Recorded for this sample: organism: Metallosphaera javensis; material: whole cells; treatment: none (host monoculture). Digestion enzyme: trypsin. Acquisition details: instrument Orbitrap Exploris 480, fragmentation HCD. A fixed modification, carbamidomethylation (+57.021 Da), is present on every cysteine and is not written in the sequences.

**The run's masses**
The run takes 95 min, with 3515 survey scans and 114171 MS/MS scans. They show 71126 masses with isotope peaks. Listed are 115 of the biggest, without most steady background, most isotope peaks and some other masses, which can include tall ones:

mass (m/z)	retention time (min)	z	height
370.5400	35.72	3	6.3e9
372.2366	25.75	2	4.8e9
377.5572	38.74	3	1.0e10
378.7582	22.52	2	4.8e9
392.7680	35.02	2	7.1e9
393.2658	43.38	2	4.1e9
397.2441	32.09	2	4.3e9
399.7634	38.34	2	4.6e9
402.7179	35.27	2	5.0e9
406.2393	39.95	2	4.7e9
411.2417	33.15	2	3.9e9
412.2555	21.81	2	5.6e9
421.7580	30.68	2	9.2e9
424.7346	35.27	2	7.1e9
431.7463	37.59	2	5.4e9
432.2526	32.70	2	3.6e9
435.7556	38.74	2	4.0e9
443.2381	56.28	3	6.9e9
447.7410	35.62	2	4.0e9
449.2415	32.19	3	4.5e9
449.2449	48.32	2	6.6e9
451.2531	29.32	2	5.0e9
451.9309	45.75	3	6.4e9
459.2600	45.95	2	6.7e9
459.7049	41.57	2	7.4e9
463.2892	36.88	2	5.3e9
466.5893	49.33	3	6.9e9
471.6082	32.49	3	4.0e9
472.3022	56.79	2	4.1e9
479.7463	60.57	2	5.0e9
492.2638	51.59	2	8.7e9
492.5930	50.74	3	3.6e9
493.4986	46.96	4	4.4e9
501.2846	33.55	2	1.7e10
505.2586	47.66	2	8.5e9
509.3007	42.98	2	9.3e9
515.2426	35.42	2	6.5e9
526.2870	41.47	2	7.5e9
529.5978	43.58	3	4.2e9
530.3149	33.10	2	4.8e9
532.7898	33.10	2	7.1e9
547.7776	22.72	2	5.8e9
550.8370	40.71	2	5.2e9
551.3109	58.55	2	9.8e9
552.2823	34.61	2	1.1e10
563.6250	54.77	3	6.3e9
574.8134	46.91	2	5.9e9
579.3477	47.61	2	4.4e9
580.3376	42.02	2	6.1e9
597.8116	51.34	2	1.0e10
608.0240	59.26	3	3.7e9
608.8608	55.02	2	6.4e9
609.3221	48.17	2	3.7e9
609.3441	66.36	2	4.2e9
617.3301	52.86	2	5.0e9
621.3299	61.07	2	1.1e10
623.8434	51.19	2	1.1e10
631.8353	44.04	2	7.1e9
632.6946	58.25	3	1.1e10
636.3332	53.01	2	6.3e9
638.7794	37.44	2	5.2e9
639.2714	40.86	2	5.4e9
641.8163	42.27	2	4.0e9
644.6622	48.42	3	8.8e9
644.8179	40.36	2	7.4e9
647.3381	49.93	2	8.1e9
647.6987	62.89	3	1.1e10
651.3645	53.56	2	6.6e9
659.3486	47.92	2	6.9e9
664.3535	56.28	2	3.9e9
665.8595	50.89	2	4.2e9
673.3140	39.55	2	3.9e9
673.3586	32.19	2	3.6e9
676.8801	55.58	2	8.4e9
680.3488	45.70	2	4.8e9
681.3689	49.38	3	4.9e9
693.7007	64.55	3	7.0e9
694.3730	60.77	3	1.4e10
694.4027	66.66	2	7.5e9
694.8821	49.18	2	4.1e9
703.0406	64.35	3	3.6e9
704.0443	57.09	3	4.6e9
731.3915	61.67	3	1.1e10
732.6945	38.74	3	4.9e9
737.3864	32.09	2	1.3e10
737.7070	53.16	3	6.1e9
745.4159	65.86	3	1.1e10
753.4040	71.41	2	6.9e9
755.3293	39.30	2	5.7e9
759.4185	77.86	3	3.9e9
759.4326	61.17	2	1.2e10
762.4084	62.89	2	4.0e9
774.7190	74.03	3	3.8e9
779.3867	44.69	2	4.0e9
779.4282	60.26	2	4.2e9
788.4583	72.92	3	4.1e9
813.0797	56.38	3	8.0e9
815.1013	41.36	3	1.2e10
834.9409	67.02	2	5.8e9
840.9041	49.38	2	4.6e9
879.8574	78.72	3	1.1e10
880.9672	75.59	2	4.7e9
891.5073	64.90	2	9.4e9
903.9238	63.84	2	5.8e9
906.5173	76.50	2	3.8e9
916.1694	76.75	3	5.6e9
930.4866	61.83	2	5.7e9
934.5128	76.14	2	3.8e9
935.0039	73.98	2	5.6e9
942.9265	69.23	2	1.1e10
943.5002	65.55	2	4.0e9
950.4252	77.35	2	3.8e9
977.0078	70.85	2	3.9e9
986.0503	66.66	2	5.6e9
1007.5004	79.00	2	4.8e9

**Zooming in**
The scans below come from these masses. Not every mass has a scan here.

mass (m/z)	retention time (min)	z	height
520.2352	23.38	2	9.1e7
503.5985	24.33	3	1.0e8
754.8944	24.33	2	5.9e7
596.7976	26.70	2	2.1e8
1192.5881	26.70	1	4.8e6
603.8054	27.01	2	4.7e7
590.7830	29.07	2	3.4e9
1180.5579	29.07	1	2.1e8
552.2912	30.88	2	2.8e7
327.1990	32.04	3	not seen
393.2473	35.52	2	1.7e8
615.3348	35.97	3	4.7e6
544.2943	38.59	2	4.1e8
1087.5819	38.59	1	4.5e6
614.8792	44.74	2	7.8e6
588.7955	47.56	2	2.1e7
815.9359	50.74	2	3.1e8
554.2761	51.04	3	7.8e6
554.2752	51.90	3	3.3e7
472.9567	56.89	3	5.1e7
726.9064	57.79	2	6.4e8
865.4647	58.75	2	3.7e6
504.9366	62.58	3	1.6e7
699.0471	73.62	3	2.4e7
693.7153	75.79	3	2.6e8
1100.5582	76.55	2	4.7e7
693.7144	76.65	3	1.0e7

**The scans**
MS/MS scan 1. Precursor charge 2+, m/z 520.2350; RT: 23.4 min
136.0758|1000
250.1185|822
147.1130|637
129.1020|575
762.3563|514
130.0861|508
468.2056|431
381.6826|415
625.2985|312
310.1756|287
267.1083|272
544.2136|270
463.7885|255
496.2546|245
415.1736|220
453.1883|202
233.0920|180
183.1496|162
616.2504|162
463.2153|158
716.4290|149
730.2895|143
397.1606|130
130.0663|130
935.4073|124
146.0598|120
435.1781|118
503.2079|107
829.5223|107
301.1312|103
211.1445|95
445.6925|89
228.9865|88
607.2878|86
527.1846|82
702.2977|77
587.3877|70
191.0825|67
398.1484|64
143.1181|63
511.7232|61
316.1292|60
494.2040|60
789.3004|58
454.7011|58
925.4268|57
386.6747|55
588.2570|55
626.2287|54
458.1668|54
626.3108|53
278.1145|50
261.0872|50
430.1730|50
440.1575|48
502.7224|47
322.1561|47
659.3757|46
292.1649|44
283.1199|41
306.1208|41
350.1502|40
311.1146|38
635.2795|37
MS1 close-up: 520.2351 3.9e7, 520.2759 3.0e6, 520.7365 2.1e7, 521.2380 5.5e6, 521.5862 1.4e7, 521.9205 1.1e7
Peak assignments:
147.1130 y1
310.1756 y2
496.2546 y3
625.2985 y4
762.3563 y5
381.6826 y5 2+
925.4268 y6
463.2153 y6 2+
278.1145 b2
415.1736 b3
544.2136 b4
730.2895 b5
129.1020 y1-H2O
130.0861 y1-NH3
292.1649 y2-H2O
607.2878 y4-H2O
454.7011 y6-NH3 2+
261.0872 b2-NH3
397.1606 b3-H2O
398.1484 b3-NH3
527.1846 b4-NH3
250.1185 a2
702.2977 a5
511.7232 precursor-NH3 2+
267.1083 int(HE)
301.1312 int(YH)
316.1292 int(EW)
322.1561 int(WY-CO)
350.1502 int(WY)
430.1730 int(YHE)
435.1781 int(HEW-H2O)
453.1883 int(HEW)
616.2504 int(YHEW)
136.0758 immonium Y
Plausible peptides:
- NYHEWYK, 99%

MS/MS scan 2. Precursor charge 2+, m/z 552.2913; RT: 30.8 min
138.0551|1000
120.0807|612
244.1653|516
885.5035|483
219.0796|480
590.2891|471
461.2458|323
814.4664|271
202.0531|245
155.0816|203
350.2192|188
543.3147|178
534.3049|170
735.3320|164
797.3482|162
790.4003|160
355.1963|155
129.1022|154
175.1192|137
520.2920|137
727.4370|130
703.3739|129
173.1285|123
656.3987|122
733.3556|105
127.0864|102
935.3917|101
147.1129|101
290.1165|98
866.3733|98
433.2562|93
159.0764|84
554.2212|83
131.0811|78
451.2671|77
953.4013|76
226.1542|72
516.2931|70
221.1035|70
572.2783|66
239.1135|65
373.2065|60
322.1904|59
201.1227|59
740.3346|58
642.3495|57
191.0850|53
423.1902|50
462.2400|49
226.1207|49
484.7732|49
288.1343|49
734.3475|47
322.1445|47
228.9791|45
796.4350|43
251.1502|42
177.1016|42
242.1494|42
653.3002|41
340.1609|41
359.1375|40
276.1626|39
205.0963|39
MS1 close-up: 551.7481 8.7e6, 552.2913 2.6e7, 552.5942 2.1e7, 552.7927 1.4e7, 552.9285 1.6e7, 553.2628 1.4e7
Peak assignments:
147.1129 y1
244.1653 y2
373.2065 y3
543.3147 y5
656.3987 y6
727.4370 y7
814.4664 y8
885.5035 y9
219.0796 b2
290.1165 b3
129.1022 y1-H2O
226.1542 y2-H2O
355.1963 y3-H2O
155.0816 b2-CH4SO
226.1207 b3-CH4SO
359.1375 b4-H2O
191.0850 a2
520.2920 precursor-CH4SO 2+
242.1494 int(ALG)
Plausible peptides:
- AM[Oxidation]ASALGLEPK, 99%
Further peaks fit a co-eluting peptide: KGEFESGMSLEGQTR, 3+, precursor 552.59. Ions: y1 175.1192, y4 461.2458, y5 590.2891, y6 703.3739, b7 735.3320, y7 790.4003, b8 866.3733, b9 953.4013

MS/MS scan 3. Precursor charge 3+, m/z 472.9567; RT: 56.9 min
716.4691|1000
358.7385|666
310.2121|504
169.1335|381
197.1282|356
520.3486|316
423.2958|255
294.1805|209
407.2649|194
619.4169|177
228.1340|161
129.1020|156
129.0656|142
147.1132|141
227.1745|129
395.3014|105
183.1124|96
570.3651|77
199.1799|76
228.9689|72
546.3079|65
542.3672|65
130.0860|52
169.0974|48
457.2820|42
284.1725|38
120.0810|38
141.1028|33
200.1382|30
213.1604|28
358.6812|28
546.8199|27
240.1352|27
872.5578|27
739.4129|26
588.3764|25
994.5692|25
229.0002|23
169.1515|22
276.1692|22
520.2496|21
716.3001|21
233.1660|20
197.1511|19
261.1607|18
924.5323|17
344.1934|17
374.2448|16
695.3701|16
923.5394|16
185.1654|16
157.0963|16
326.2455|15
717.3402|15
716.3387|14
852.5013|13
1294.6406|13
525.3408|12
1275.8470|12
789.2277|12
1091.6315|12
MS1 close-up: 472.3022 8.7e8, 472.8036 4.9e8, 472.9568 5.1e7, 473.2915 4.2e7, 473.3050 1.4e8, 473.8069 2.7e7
Peak assignments:
147.1132 y1
284.1725 y2
739.4129 y6
852.5013 y7
923.5394 y8
994.5692 y9
1091.6315 y10
546.3079 y10 2+
227.1745 b2
326.2455 b3
423.2958 b4
129.1020 y1-H2O
130.0860 y1-NH3
199.1799 a2
395.3014 a4
Plausible peptides:
- ILVPAALENVIHK, 90%

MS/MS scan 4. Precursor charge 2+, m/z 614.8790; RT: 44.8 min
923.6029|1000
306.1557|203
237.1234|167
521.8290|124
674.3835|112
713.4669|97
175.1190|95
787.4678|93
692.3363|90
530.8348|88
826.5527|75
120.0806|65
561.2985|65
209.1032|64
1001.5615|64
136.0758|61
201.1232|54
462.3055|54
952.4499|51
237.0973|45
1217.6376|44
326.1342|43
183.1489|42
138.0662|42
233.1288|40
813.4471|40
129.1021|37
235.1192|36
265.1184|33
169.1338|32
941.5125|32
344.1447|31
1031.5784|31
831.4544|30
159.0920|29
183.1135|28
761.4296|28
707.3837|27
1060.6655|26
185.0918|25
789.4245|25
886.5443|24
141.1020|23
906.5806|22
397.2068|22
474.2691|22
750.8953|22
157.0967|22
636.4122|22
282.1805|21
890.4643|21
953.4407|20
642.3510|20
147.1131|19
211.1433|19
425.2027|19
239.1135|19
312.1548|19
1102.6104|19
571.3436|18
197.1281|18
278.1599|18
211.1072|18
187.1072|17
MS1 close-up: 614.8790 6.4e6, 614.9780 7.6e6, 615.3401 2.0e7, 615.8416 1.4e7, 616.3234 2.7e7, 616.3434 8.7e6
Peak assignments:
175.1190 y1
713.4669 y6
826.5527 y7
923.6029 y8
462.3055 y8 2+
1060.6655 y9
530.8348 y9 2+
306.1557 b3
906.5806 y8-NH3
141.1020 a2
278.1599 a3
183.1489 int(PI-CO)
209.1032 int(AH)
211.1433 int(PI)
235.1192 int(HP)
282.1805 int(PIA)
636.4122 int(PIALQL)
Plausible peptides:
- PAHPIALQLIR, 99%

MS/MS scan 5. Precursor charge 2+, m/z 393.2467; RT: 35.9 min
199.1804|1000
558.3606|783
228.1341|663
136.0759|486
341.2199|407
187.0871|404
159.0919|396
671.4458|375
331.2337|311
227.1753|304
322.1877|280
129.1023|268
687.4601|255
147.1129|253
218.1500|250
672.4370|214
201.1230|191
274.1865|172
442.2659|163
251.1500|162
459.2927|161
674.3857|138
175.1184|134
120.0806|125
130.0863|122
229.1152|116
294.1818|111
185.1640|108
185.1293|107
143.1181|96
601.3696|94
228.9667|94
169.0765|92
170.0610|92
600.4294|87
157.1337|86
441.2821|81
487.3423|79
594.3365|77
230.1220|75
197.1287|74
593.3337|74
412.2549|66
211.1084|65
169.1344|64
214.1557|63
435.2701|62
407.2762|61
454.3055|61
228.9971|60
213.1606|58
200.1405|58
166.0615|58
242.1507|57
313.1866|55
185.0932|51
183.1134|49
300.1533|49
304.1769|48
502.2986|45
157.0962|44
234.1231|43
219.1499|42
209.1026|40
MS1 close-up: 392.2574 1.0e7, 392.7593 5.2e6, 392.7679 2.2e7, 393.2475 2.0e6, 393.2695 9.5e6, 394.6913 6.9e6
Peak assignments:
147.1129 y1
218.1500 y2
331.2337 y3
558.3606 y5
671.4458 y6
228.1341 b2
341.2199 b3
129.1023 y1-H2O
130.0863 y1-NH3
201.1230 y2-NH3
211.1084 b2-NH3
200.1405 a2
412.2549 int(LNLA)
454.3055 int(LLNL)
Plausible peptides:
- NLLNLAK, 90%

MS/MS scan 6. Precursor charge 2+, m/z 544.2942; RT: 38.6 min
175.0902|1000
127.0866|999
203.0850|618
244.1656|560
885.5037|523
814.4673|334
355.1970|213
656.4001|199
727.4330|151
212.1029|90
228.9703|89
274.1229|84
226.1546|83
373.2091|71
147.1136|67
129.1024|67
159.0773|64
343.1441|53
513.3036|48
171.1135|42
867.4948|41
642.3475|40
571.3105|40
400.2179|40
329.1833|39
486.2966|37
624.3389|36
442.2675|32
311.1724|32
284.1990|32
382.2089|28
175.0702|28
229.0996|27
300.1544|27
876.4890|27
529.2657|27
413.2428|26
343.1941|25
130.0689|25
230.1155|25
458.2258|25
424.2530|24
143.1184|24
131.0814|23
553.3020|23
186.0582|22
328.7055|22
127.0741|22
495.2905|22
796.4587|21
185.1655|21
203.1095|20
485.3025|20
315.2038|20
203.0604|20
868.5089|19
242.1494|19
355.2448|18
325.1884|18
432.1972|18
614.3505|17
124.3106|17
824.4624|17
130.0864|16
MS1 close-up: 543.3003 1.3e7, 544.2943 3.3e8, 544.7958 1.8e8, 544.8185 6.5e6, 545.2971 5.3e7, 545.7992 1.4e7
Compared with scan 2, this peptide measures about 15.99 Da lighter. The peaks in common include that scan's y1, y2, y3, y6, y7, y8 and y9. Shifted by that mass: scan 2's b2 to 203.0850, b3 to 274.1229.
Peak assignments:
147.1136 y1
244.1656 y2
373.2091 y3
486.2966 y4
656.4001 y6
328.7055 y6 2+
727.4330 y7
814.4673 y8
885.5037 y9
203.0850 b2
274.1229 b3
432.1972 b5
129.1024 y1-H2O
130.0864 y1-NH3
226.1546 y2-H2O
355.1970 y3-H2O
796.4587 y8-H2O
867.4948 y9-H2O
343.1441 b4-H2O
175.0902 a2
131.0814 int(AS-CO)
143.1184 int(LG-CO)
159.0773 int(AS)
171.1135 int(LG)
212.1029 int(ASA-H2O)
230.1155 int(ASA)
242.1494 int(ALG)
284.1990 int(LGL)
300.1544 int(GLE)
329.1833 int(SALG)
413.2428 int(LGLE)
Plausible peptides:
- AMASALGLEPK, 99%

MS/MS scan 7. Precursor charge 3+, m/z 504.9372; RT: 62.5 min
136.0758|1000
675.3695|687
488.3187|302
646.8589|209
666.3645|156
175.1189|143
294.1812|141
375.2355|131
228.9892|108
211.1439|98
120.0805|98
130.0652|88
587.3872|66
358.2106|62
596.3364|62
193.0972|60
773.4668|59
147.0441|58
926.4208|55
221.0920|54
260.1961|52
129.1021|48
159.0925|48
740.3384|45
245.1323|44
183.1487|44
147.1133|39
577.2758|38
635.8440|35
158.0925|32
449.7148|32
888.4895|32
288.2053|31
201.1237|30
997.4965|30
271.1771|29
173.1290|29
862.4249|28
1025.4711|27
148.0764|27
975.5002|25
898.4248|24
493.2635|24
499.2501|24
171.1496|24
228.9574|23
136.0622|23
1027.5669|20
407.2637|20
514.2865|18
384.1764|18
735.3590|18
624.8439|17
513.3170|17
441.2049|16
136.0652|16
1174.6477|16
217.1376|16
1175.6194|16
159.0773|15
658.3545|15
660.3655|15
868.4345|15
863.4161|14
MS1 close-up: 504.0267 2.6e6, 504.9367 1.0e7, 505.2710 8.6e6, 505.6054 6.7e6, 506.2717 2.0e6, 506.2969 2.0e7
Peak assignments:
175.1189 y1
288.2053 y2
375.2355 y3
488.3187 y4
587.3872 y5
773.4668 y6
888.4895 y7
596.3364 y9 2+
646.8589 y10 2+
675.3695 y11 2+
221.0920 b2
740.3384 b6
926.4208 b7
158.0925 y1-NH3
271.1771 y2-NH3
358.2106 y3-NH3
1027.5669 y8-NH3
514.2865 y8-NH3 2+
666.3645 y11-H2O 2+
193.0972 a2
898.4248 a7
159.0773 int(GT)
173.1290 int(LS-CO)
201.1237 int(LS)
120.0805 immonium F
136.0758 immonium Y
159.0925 immonium W
Plausible peptides:
- YGTFRDWVLSLR, 99%

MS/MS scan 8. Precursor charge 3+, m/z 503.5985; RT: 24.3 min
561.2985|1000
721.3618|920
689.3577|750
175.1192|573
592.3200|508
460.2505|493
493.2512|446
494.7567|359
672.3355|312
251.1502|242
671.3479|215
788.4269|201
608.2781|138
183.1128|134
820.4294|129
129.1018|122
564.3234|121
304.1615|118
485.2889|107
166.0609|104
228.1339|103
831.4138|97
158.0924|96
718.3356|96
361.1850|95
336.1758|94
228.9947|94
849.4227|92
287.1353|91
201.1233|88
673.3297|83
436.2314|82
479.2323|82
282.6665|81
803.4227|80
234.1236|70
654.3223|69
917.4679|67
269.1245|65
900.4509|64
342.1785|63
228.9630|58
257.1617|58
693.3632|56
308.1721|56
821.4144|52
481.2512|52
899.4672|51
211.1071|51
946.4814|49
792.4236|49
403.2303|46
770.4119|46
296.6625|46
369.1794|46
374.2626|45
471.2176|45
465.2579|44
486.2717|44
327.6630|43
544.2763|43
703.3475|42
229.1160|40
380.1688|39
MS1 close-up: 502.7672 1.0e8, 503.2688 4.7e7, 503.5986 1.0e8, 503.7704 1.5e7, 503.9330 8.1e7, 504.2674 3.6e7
Peak assignments:
175.1192 y1
304.1615 y2
403.2303 y3
460.2505 y4
561.2985 y5
689.3577 y6
788.4269 y7
917.4679 y8
251.1502 b2
308.1721 b3
436.2314 b5
493.2512 b6
592.3200 b7
296.6625 b7 2+
721.3618 b8
361.1850 b8 2+
820.4294 b9
158.0924 y1-NH3
287.1353 y2-NH3
544.2763 y5-NH3
671.3479 y6-H2O
672.3355 y6-NH3
336.1758 y6-H2O 2+
770.4119 y7-H2O
703.3475 b8-H2O
465.2579 a6
564.3234 a7
693.3632 a8
201.1233 int(VE-CO)
211.1071 int(VE-H2O)
228.1339 int(VQ)
229.1160 int(VE)
Plausible peptides:
- IHGGAGVEVQTGVER, 99%

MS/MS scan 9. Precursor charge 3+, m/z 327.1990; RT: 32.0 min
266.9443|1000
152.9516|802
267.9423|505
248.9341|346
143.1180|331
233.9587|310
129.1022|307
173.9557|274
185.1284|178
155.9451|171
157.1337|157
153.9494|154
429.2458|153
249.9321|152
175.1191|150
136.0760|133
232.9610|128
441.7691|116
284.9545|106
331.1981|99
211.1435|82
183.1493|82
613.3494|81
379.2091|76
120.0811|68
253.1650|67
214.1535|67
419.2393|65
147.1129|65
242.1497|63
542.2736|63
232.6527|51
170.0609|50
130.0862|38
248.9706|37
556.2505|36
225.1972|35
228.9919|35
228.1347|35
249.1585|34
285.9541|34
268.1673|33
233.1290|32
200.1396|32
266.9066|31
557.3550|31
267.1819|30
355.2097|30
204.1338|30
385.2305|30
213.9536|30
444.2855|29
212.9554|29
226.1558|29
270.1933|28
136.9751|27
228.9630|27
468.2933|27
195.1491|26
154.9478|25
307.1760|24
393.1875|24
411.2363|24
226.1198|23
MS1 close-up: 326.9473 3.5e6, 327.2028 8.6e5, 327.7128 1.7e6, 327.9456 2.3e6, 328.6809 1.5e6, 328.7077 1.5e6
Peak assignments:
175.1191 y1
419.2393 y3
613.3494 y5
307.1760 y5 2+
385.2305 y6 2+
441.7691 y7 2+
211.1435 b2
232.6527 b4 2+
183.1493 a2
120.0811 immonium F
Plausible peptides:
- PLRPPPFR, 90%

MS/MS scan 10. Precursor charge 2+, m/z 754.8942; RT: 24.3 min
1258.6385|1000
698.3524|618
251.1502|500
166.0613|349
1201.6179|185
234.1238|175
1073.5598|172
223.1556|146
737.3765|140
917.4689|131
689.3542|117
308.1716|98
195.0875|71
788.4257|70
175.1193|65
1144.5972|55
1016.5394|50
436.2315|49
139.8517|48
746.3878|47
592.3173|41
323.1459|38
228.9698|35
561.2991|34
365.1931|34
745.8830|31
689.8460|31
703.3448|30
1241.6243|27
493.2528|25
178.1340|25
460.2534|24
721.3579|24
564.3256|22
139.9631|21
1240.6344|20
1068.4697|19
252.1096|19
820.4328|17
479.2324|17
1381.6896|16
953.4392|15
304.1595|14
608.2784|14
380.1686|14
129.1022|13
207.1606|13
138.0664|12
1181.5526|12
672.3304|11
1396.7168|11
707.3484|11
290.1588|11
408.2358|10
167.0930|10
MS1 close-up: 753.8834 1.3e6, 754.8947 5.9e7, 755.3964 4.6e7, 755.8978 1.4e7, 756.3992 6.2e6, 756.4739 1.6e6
Same neutral mass as scan 8, at another charge and at about the same time. The peaks in common include scan 8's b9, y1, y2, y4, y5, y6, y7 and y8.
Peak assignments:
175.1193 y1
304.1595 y2
460.2534 y4
561.2991 y5
689.3542 y6
788.4257 y7
917.4689 y8
1016.5394 y9
1073.5598 y10
1144.5972 y11
1201.6179 y12
1258.6385 y13
698.3524 y14 2+
251.1502 b2
308.1716 b3
365.1931 b4
436.2315 b5
493.2528 b6
592.3173 b7
721.3579 b8
820.4328 b9
672.3304 y6-NH3
1240.6344 y13-H2O
689.8460 y14-NH3 2+
290.1588 b3-H2O
223.1556 a2
408.2358 a5
564.3256 a7
745.8830 precursor-H2O 2+
746.3878 precursor-NH3 2+
167.0930 int(HG-CO)
195.0875 int(HG)
252.1096 int(HGG)
323.1459 int(HGGA)
Plausible peptides:
- IHGGAGVEVQTGVER, 99%

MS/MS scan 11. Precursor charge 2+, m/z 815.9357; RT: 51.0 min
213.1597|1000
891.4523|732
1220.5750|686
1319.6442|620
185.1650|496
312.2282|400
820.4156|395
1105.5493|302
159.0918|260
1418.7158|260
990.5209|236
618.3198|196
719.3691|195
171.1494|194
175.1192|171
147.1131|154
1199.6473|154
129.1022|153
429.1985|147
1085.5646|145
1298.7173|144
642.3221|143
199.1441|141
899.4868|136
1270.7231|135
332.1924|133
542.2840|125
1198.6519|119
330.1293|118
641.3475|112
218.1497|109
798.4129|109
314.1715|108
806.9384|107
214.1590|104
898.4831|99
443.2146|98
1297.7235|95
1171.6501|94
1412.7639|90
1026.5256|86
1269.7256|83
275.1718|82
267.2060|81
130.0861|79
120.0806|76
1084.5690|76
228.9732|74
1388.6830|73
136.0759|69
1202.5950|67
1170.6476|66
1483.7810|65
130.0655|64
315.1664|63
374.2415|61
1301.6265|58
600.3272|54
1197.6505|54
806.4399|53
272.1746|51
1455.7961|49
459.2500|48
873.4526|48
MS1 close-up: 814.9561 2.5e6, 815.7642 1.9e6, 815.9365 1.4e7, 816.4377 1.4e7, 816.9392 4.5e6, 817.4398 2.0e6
Peak assignments:
175.1192 y1
618.3198 y6
719.3691 y7
820.4156 y8
891.4523 y9
990.5209 y10
1105.5493 y11
1220.5750 y12
1319.6442 y13
1418.7158 y14
213.1597 b2
312.2282 b3
641.3475 b6
1301.6265 y13-H2O
185.1650 a2
806.9384 precursor-H2O 2+
171.1494 int(VV-CO)
199.1441 int(VV)
314.1715 int(VVD)
315.1664 int(GGSL)
330.1293 int(VDD)
429.1985 int(VVDD)
Plausible peptides:
- VLVVDDVATTGGSLER, 99%

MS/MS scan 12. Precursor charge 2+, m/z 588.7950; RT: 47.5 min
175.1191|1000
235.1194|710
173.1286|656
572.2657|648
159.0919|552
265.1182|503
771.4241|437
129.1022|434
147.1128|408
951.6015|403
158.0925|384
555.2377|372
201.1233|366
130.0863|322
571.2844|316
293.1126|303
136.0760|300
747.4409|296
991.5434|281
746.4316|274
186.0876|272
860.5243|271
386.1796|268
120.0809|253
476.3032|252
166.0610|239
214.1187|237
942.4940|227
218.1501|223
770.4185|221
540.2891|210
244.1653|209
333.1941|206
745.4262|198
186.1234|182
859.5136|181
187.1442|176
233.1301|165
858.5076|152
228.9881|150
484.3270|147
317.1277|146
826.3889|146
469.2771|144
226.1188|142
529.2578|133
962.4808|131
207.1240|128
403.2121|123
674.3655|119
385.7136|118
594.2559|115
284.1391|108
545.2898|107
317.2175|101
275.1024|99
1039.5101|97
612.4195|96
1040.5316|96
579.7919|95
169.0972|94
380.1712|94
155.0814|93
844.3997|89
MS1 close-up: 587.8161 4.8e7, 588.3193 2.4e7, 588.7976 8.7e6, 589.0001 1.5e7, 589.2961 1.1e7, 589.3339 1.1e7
Peak assignments:
147.1128 y1
333.1941 y2
235.1194 b2
844.3997 b7
129.1022 y1-H2O
130.0863 y1-NH3
380.1712 b3-H2O
826.3889 b7-H2O
207.1240 a2
579.7919 precursor-H2O 2+
594.2559 int(PYDFA)
120.0809 immonium F
136.0760 immonium Y
159.0919 immonium W
Plausible peptides:
- HPYDFALWK, 99%

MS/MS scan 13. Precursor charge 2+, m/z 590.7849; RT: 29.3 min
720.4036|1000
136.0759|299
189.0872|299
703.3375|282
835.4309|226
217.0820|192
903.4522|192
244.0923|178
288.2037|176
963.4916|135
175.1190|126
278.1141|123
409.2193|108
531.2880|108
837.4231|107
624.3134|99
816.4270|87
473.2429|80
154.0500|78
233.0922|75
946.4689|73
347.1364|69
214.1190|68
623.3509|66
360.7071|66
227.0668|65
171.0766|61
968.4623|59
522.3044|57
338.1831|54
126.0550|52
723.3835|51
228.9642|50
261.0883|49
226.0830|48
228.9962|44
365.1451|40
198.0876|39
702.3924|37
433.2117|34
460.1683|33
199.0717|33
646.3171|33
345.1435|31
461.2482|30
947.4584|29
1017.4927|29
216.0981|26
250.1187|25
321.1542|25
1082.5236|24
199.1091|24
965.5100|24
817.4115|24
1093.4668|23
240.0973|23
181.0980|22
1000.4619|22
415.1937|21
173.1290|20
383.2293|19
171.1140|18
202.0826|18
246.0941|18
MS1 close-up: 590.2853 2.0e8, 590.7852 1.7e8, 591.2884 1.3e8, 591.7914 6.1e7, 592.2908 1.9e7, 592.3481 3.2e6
Peak assignments:
175.1190 y1
338.1831 y2
409.2193 y3
522.3044 y4
623.3509 y5
720.4036 y6
360.7071 y6 2+
835.4309 y7
963.4916 y8
217.0820 b2
345.1435 b3
460.1683 b4
321.1542 y2-NH3
702.3924 y6-H2O
946.4689 y8-NH3
473.2429 y8-H2O 2+
199.0717 b2-H2O
189.0872 a2
171.1140 int(PT-CO)
181.0980 int(PT-H2O)
199.1091 int(PT)
216.0981 int(QD-CO)
244.0923 int(QD)
383.2293 int(PTLA)
136.0759 immonium Y
Plausible peptides:
- SEQDPTLAYR at M+1, 99%

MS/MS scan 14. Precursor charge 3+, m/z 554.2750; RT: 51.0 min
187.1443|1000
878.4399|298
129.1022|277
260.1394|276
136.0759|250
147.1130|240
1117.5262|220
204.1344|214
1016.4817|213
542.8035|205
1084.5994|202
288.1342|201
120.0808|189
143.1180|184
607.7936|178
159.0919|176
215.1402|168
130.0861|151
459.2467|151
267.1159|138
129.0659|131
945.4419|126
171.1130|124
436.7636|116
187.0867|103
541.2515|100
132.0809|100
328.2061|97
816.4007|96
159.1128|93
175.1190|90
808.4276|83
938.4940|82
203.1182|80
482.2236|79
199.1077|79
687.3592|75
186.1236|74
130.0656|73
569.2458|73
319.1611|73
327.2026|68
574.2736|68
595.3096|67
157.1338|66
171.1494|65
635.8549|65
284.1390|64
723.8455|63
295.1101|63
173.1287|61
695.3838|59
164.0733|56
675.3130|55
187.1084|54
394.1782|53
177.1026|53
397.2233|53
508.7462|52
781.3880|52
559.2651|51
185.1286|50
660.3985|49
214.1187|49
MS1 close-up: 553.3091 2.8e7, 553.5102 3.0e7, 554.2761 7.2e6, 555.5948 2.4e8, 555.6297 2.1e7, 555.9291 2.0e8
Peak assignments:
147.1130 y1
204.1344 y2
319.1611 y3
482.2236 y4
595.3096 y5
781.3880 y6
878.4399 y7
723.8455 y12 2+
215.1402 b2
129.1022 y1-H2O
130.0861 y1-NH3
186.1236 y2-H2O
187.1084 y2-NH3
187.1443 a2
397.2233 int(PWL)
675.3130 int(PWLYN[Deamidated])
136.0759 immonium Y
159.0919 immonium W
Plausible peptides:
- TLASSWHPWLYN[Deamidated]GK, 99%

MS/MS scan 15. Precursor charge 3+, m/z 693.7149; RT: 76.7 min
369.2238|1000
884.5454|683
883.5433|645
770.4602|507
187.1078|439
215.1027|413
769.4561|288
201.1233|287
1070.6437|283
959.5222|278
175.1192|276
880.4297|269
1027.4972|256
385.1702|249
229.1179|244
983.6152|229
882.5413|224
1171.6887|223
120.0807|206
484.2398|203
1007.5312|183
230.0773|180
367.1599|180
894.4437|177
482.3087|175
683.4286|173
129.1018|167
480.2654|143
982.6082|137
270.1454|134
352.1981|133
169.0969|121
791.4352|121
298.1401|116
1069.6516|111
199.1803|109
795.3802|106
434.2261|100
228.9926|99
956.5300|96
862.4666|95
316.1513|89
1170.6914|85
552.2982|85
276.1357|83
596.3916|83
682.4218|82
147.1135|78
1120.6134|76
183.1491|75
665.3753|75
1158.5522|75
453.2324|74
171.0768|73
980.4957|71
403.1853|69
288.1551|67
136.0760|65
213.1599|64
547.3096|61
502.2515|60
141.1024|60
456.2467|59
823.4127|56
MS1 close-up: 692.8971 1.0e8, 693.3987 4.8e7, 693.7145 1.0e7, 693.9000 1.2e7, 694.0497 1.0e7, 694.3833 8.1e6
Peak assignments:
147.1135 y1
434.2261 y4
547.3096 y5
791.4352 y7
862.4666 y8
959.5222 y9
480.2654 y9 2+
230.0773 b2
795.3802 b7
894.4437 b8
1007.5312 b9
1120.6134 b10
129.1018 y1-H2O
552.2982 b10-NH3 2+
120.0807 immonium F
Plausible peptides:
- DNIPFHAVILPAMLLASEK, 99%

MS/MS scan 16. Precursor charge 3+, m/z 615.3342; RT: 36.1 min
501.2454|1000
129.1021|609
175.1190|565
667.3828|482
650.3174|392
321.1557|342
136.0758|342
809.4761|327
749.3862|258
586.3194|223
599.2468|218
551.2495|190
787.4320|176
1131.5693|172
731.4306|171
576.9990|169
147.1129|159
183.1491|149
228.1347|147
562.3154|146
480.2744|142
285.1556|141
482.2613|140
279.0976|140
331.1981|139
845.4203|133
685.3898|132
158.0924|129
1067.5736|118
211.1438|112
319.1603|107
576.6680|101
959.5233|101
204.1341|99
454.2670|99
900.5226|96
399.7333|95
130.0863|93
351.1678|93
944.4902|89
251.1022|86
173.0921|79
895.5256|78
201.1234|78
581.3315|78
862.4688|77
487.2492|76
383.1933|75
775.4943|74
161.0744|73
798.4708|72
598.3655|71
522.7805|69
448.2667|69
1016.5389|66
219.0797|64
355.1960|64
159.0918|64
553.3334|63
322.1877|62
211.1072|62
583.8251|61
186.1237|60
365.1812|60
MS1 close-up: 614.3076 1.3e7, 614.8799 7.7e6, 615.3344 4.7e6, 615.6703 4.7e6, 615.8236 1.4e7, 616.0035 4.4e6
Peak assignments:
147.1129 y1
331.1981 y3
787.4320 y7
900.5226 y8
576.9990 y17 3+
845.4203 b9
944.4902 b10
129.1021 y1-H2O
130.0863 y1-NH3
219.0797 a2
Plausible peptides:
- DMGKTVGVGVINDVKPSK, 90%

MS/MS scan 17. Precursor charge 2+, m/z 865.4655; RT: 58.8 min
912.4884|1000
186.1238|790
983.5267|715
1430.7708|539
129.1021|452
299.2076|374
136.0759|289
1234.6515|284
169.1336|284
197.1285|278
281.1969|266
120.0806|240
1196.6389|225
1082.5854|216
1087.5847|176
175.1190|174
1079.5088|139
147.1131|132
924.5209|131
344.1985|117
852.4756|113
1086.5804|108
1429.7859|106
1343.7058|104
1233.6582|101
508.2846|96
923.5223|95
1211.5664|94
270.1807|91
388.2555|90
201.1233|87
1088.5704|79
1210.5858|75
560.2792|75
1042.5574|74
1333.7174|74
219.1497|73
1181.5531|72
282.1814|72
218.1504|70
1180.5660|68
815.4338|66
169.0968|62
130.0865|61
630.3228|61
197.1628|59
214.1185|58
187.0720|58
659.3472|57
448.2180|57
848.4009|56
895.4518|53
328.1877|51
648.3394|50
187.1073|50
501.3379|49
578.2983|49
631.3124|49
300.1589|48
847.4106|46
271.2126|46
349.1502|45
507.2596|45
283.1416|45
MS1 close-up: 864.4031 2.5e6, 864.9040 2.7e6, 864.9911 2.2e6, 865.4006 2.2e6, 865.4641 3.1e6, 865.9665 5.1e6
Peak assignments:
175.1190 y1
1082.5854 y11
1196.6389 y12
1343.7058 y13
187.1073 b2
648.3394 b6
169.0968 b2-H2O
282.1814 b3-H2O
630.3228 b6-H2O
631.3124 b6-NH3
815.4338 b8-NH3
912.4884 b9-NH3
349.1502 int(SFN)
120.0806 immonium F
Plausible peptides:
- VSLSFNLAPGVVGDQAR, 90%

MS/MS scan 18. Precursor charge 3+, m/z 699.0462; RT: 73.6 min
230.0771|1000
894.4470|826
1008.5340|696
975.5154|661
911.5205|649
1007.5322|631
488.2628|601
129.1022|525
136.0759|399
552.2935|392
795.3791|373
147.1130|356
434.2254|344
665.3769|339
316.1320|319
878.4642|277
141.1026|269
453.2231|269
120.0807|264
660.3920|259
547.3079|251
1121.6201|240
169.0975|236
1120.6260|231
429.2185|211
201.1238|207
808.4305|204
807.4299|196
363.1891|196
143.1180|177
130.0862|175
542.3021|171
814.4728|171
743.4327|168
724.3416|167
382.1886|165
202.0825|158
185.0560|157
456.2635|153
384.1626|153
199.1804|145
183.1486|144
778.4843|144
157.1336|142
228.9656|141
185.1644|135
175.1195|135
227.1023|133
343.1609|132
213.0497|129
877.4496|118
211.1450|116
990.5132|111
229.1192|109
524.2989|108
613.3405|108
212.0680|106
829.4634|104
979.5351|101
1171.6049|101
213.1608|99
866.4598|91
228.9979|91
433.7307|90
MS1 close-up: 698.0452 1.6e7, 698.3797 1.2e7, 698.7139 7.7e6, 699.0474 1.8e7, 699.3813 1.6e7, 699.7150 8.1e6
Compared with scan 15, this peptide measures about 15.99 Da heavier. Shared peaks include that scan's b2, b7, b8, b9, b10, y1, y4 and y5. Shifted by that mass, divided by the ion's charge: that scan's y7 to 807.4299, y8 to 878.4642, y9 to 975.5154, y9 2+ to 488.2628.
Peak assignments:
147.1130 y1
363.1891 y3
434.2254 y4
547.3079 y5
660.3920 y6
807.4299 y7
878.4642 y8
975.5154 y9
488.2628 y9 2+
230.0771 b2
343.1609 b3
724.3416 b6
795.3791 b7
894.4470 b8
1007.5322 b9
1120.6260 b10
129.1022 y1-H2O
130.0862 y1-NH3
743.4327 y7-CH4SO
814.4728 y8-CH4SO
911.5205 y9-CH4SO
456.2635 y9-CH4SO 2+
212.0680 b2-H2O
213.0497 b2-NH3
990.5132 b9-NH3
552.2935 b10-NH3 2+
202.0825 a2
979.5351 a9
141.1026 int(PA-CO)
169.0975 int(PA)
183.1486 int(IP-CO)
185.1644 int(VI-CO)
211.1450 int(IP)
213.1608 int(VI)
316.1320 int(PAM[Oxidation])
382.1886 int(PFH)
429.2185 int(LPAM[Oxidation])
453.2231 int(PFHA)
542.3021 int(PAM[Oxidation]LL)
613.3405 int(PAM[Oxidation]LLA)
665.3769 int(PFHAVI)
120.0807 immonium F
808.4305 y7 iso1
1008.5340 b9 iso1
1121.6201 b10 iso1
Plausible peptides:
- DNIPFHAVILPAM[Oxidation]LLASEK, 99%

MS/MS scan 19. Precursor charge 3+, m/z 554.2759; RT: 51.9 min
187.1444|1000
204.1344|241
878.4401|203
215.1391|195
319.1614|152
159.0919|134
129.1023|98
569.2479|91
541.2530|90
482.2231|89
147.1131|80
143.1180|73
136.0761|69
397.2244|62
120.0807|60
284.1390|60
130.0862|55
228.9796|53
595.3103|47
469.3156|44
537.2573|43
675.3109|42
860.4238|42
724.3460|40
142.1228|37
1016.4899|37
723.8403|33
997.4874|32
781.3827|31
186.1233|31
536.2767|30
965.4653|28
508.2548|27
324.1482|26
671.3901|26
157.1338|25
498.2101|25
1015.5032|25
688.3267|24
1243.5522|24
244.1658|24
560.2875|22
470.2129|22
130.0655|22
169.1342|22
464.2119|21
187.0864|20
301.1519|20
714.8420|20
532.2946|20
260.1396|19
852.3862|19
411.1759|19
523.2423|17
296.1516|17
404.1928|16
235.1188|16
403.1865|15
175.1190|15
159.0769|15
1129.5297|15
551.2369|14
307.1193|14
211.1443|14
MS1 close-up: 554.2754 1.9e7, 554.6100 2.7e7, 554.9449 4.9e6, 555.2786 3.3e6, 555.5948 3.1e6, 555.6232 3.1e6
The same precursor as scan 14. Shared peaks include that scan's y1, y2, y3, y4, y5, y6, y7 and y12 2+.
Peak assignments:
147.1131 y1
204.1344 y2
319.1614 y3
482.2231 y4
595.3103 y5
781.3827 y6
878.4401 y7
1015.5032 y8
508.2548 y8 2+
688.3267 y11 2+
723.8403 y12 2+
215.1391 b2
129.1023 y1-H2O
130.0862 y1-NH3
186.1233 y2-H2O
301.1519 y3-H2O
464.2119 y4-H2O
714.8420 y12-H2O 2+
187.1444 a2
159.0769 int(AS)
235.1188 int(HP)
284.1390 int(PW)
296.1516 int(WH-CO)
324.1482 int(WH)
397.2244 int(PWL)
411.1759 int(SWH)
498.2101 int(SSWH)
560.2875 int(PWLY)
675.3109 int(PWLYN[Deamidated])
136.0761 immonium Y
159.0919 immonium W
724.3460 y12 2+ iso1
Plausible peptides:
- TLASSWHPWLYN[Deamidated]GK, 99%

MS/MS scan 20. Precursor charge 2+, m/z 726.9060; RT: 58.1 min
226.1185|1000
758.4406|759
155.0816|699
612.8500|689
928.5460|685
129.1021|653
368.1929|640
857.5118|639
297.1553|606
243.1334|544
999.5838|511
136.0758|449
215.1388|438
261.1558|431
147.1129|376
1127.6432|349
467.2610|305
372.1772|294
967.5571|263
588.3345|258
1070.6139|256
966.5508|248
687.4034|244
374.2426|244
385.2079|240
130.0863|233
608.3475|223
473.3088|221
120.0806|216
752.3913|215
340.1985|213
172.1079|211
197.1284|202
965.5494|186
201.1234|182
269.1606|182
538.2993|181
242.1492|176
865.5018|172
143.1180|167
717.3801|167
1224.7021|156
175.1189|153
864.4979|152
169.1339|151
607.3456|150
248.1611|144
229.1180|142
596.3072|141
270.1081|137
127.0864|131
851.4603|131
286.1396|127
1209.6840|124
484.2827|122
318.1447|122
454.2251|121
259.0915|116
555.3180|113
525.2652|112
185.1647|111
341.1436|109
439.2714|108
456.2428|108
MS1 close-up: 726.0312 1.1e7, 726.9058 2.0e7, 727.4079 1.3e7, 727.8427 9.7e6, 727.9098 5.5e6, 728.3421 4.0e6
Peak assignments:
147.1129 y1
261.1558 y2
374.2426 y3
473.3088 y4
588.3345 y5
687.4034 y6
758.4406 y7
857.5118 y8
928.5460 y9
999.5838 y10
1070.6139 y11
1127.6432 y12
1224.7021 y13
612.8500 y13 2+
229.1180 b2
454.2251 b5
525.2652 b6
596.3072 b7
129.1021 y1-H2O
130.0863 y1-NH3
555.3180 y12-H2O 2+
201.1234 a2
226.1185 int(PGA)
242.1492 int(AAV)
270.1081 int(DPG)
286.1396 int(AVD)
297.1553 int(PGAA)
341.1436 int(DPGA)
368.1929 int(PGAAA)
385.2079 int(VAVD)
467.2610 int(PGAAAV)
Plausible peptides:
- LDPGAAAVAVDVINK, 99%

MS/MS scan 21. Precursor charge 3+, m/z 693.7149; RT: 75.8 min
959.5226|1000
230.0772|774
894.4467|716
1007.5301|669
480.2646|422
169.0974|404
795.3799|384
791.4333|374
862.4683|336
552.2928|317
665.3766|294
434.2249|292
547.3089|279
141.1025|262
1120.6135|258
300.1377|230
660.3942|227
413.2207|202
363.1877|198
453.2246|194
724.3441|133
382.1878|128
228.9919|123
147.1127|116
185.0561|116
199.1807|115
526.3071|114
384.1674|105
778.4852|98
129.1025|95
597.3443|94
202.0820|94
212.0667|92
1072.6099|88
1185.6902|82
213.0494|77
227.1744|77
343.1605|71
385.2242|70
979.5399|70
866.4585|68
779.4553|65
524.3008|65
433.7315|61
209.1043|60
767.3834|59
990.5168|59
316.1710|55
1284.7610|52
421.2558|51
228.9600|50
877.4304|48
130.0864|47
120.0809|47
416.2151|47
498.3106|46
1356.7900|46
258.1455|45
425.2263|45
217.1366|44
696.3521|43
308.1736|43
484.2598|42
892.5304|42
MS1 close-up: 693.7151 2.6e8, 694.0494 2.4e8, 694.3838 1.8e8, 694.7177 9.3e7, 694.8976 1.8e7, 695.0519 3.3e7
Same precursor as scan 15. The peaks in common include scan 15's b10, y1, y4, y5, y7, y8, y9 and y9 2+.
Peak assignments:
147.1127 y1
363.1877 y3
434.2249 y4
547.3089 y5
660.3942 y6
791.4333 y7
862.4683 y8
959.5226 y9
480.2646 y9 2+
1072.6099 y10
1185.6902 y11
1284.7610 y12
230.0772 b2
343.1605 b3
724.3441 b6
795.3799 b7
894.4467 b8
1007.5301 b9
1120.6135 b10
129.1025 y1-H2O
130.0864 y1-NH3
258.1455 y2-H2O
416.2151 y4-H2O
209.1043 y4-NH3 2+
212.0667 b2-H2O
213.0494 b2-NH3
552.2928 b10-NH3 2+
202.0820 a2
767.3834 a7
979.5399 a9
141.1025 int(PA-CO)
169.0974 int(PA)
199.1807 int(IL-CO)
227.1744 int(IL)
300.1377 int(PAM)
308.1736 int(HAV)
316.1710 int(AML)
382.1878 int(PFH)
413.2207 int(LPAM)
421.2558 int(HAVI)
453.2246 int(PFHA)
526.3071 int(PAMLL)
597.3443 int(PAMLLA)
665.3766 int(PFHAVI)
120.0809 immonium F
Plausible peptides:
- DNIPFHAVILPAMLLASEK, 99%

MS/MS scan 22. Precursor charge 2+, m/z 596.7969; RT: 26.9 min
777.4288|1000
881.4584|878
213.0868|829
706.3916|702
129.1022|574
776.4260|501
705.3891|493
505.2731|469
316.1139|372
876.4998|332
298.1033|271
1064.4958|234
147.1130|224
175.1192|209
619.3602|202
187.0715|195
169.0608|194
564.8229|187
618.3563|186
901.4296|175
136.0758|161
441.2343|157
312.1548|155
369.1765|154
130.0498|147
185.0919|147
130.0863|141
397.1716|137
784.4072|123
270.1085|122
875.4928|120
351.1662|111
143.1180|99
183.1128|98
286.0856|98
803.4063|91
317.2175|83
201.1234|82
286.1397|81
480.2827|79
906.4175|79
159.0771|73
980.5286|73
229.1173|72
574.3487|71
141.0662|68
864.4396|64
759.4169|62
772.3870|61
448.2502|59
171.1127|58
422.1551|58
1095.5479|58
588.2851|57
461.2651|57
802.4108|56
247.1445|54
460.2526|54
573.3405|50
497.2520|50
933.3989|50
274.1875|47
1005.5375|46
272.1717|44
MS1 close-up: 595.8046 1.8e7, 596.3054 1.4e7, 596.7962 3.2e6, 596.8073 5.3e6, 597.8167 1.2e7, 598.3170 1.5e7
Peak assignments:
147.1130 y1
317.2175 y3
480.2827 y4
772.3870 y6
901.4296 y7
1064.4958 y8
933.3989 b7
129.1022 y1-H2O
130.0863 y1-NH3
588.2851 precursor-NH3 2+
136.0758 immonium Y
Plausible peptides:
- KYEEYYGIK, 90%

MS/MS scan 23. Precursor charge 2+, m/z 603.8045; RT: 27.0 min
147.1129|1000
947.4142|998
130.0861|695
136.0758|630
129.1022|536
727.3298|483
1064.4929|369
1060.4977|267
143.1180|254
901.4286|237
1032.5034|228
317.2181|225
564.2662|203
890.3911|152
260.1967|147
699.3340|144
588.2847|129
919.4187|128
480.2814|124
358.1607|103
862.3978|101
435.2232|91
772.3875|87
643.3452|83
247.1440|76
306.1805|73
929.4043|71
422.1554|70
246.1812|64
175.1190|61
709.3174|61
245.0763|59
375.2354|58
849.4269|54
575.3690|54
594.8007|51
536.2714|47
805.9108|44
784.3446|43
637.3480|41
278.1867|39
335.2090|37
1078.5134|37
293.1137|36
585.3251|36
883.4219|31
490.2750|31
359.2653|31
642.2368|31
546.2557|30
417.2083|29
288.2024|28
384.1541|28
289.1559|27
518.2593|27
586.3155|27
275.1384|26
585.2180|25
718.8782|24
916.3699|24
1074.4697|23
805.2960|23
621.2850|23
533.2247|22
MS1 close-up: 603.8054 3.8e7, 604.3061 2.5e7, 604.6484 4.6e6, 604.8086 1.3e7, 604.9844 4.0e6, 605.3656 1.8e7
Compared with scan 22, this peptide measures about 14.02 Da heavier. Shared peaks include scan 22's y1, y3, y4, y6, y7 and y8. Moved by the same mass: that scan's b7 to 947.4142.
Peak assignments:
147.1129 y1
260.1967 y2
317.2181 y3
480.2814 y4
643.3452 y5
772.3875 y6
901.4286 y7
1064.4929 y8
306.1805 b2
435.2232 b3
564.2662 b4
727.3298 b5
890.3911 b6
947.4142 b7
1060.4977 b8
129.1022 y1-H2O
130.0861 y1-NH3
883.4219 y7-H2O
289.1559 b2-NH3
417.2083 b3-H2O
546.2557 b4-H2O
709.3174 b5-H2O
929.4043 b7-H2O
278.1867 a2
536.2714 a4
699.3340 a5
862.3978 a6
919.4187 a7
1032.5034 a8
594.8007 precursor-H2O 2+
293.1137 int(YE)
384.1541 int(YYG)
422.1554 int(YEE)
585.2180 int(YEEY)
136.0758 immonium Y
Plausible peptides:
- K[Methyl]YEEYYGIK, 90%

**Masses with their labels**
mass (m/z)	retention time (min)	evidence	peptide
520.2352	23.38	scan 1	NYHEWYK
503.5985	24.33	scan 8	IHGGAGVEVQTGVER
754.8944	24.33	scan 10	IHGGAGVEVQTGVER
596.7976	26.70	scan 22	KYEEYYGIK
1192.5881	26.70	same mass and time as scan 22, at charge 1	KYEEYYGIK
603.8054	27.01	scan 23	K[Methyl]YEEYYGIK
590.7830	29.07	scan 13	SEQDPTLAYR at M+1
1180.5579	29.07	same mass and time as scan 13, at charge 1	SEQDPTLAYR at M+1
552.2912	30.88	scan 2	AM[Oxidation]ASALGLEPK
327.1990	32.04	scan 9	PLRPPPFR
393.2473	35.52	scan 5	NLLNLAK
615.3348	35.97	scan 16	DMGKTVGVGVINDVKPSK
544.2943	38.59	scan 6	AMASALGLEPK
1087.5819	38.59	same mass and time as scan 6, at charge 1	AMASALGLEPK
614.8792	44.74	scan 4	PAHPIALQLIR
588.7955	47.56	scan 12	HPYDFALWK
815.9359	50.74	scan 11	VLVVDDVATTGGSLER
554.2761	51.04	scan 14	TLASSWHPWLYN[Deamidated]GK
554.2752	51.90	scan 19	TLASSWHPWLYN[Deamidated]GK
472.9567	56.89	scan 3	ILVPAALENVIHK
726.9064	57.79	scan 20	LDPGAAAVAVDVINK
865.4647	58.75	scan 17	VSLSFNLAPGVVGDQAR
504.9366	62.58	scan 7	YGTFRDWVLSLR
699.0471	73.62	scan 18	DNIPFHAVILPAM[Oxidation]LLASEK
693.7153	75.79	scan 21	DNIPFHAVILPAMLLASEK
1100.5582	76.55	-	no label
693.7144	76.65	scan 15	DNIPFHAVILPAMLLASEK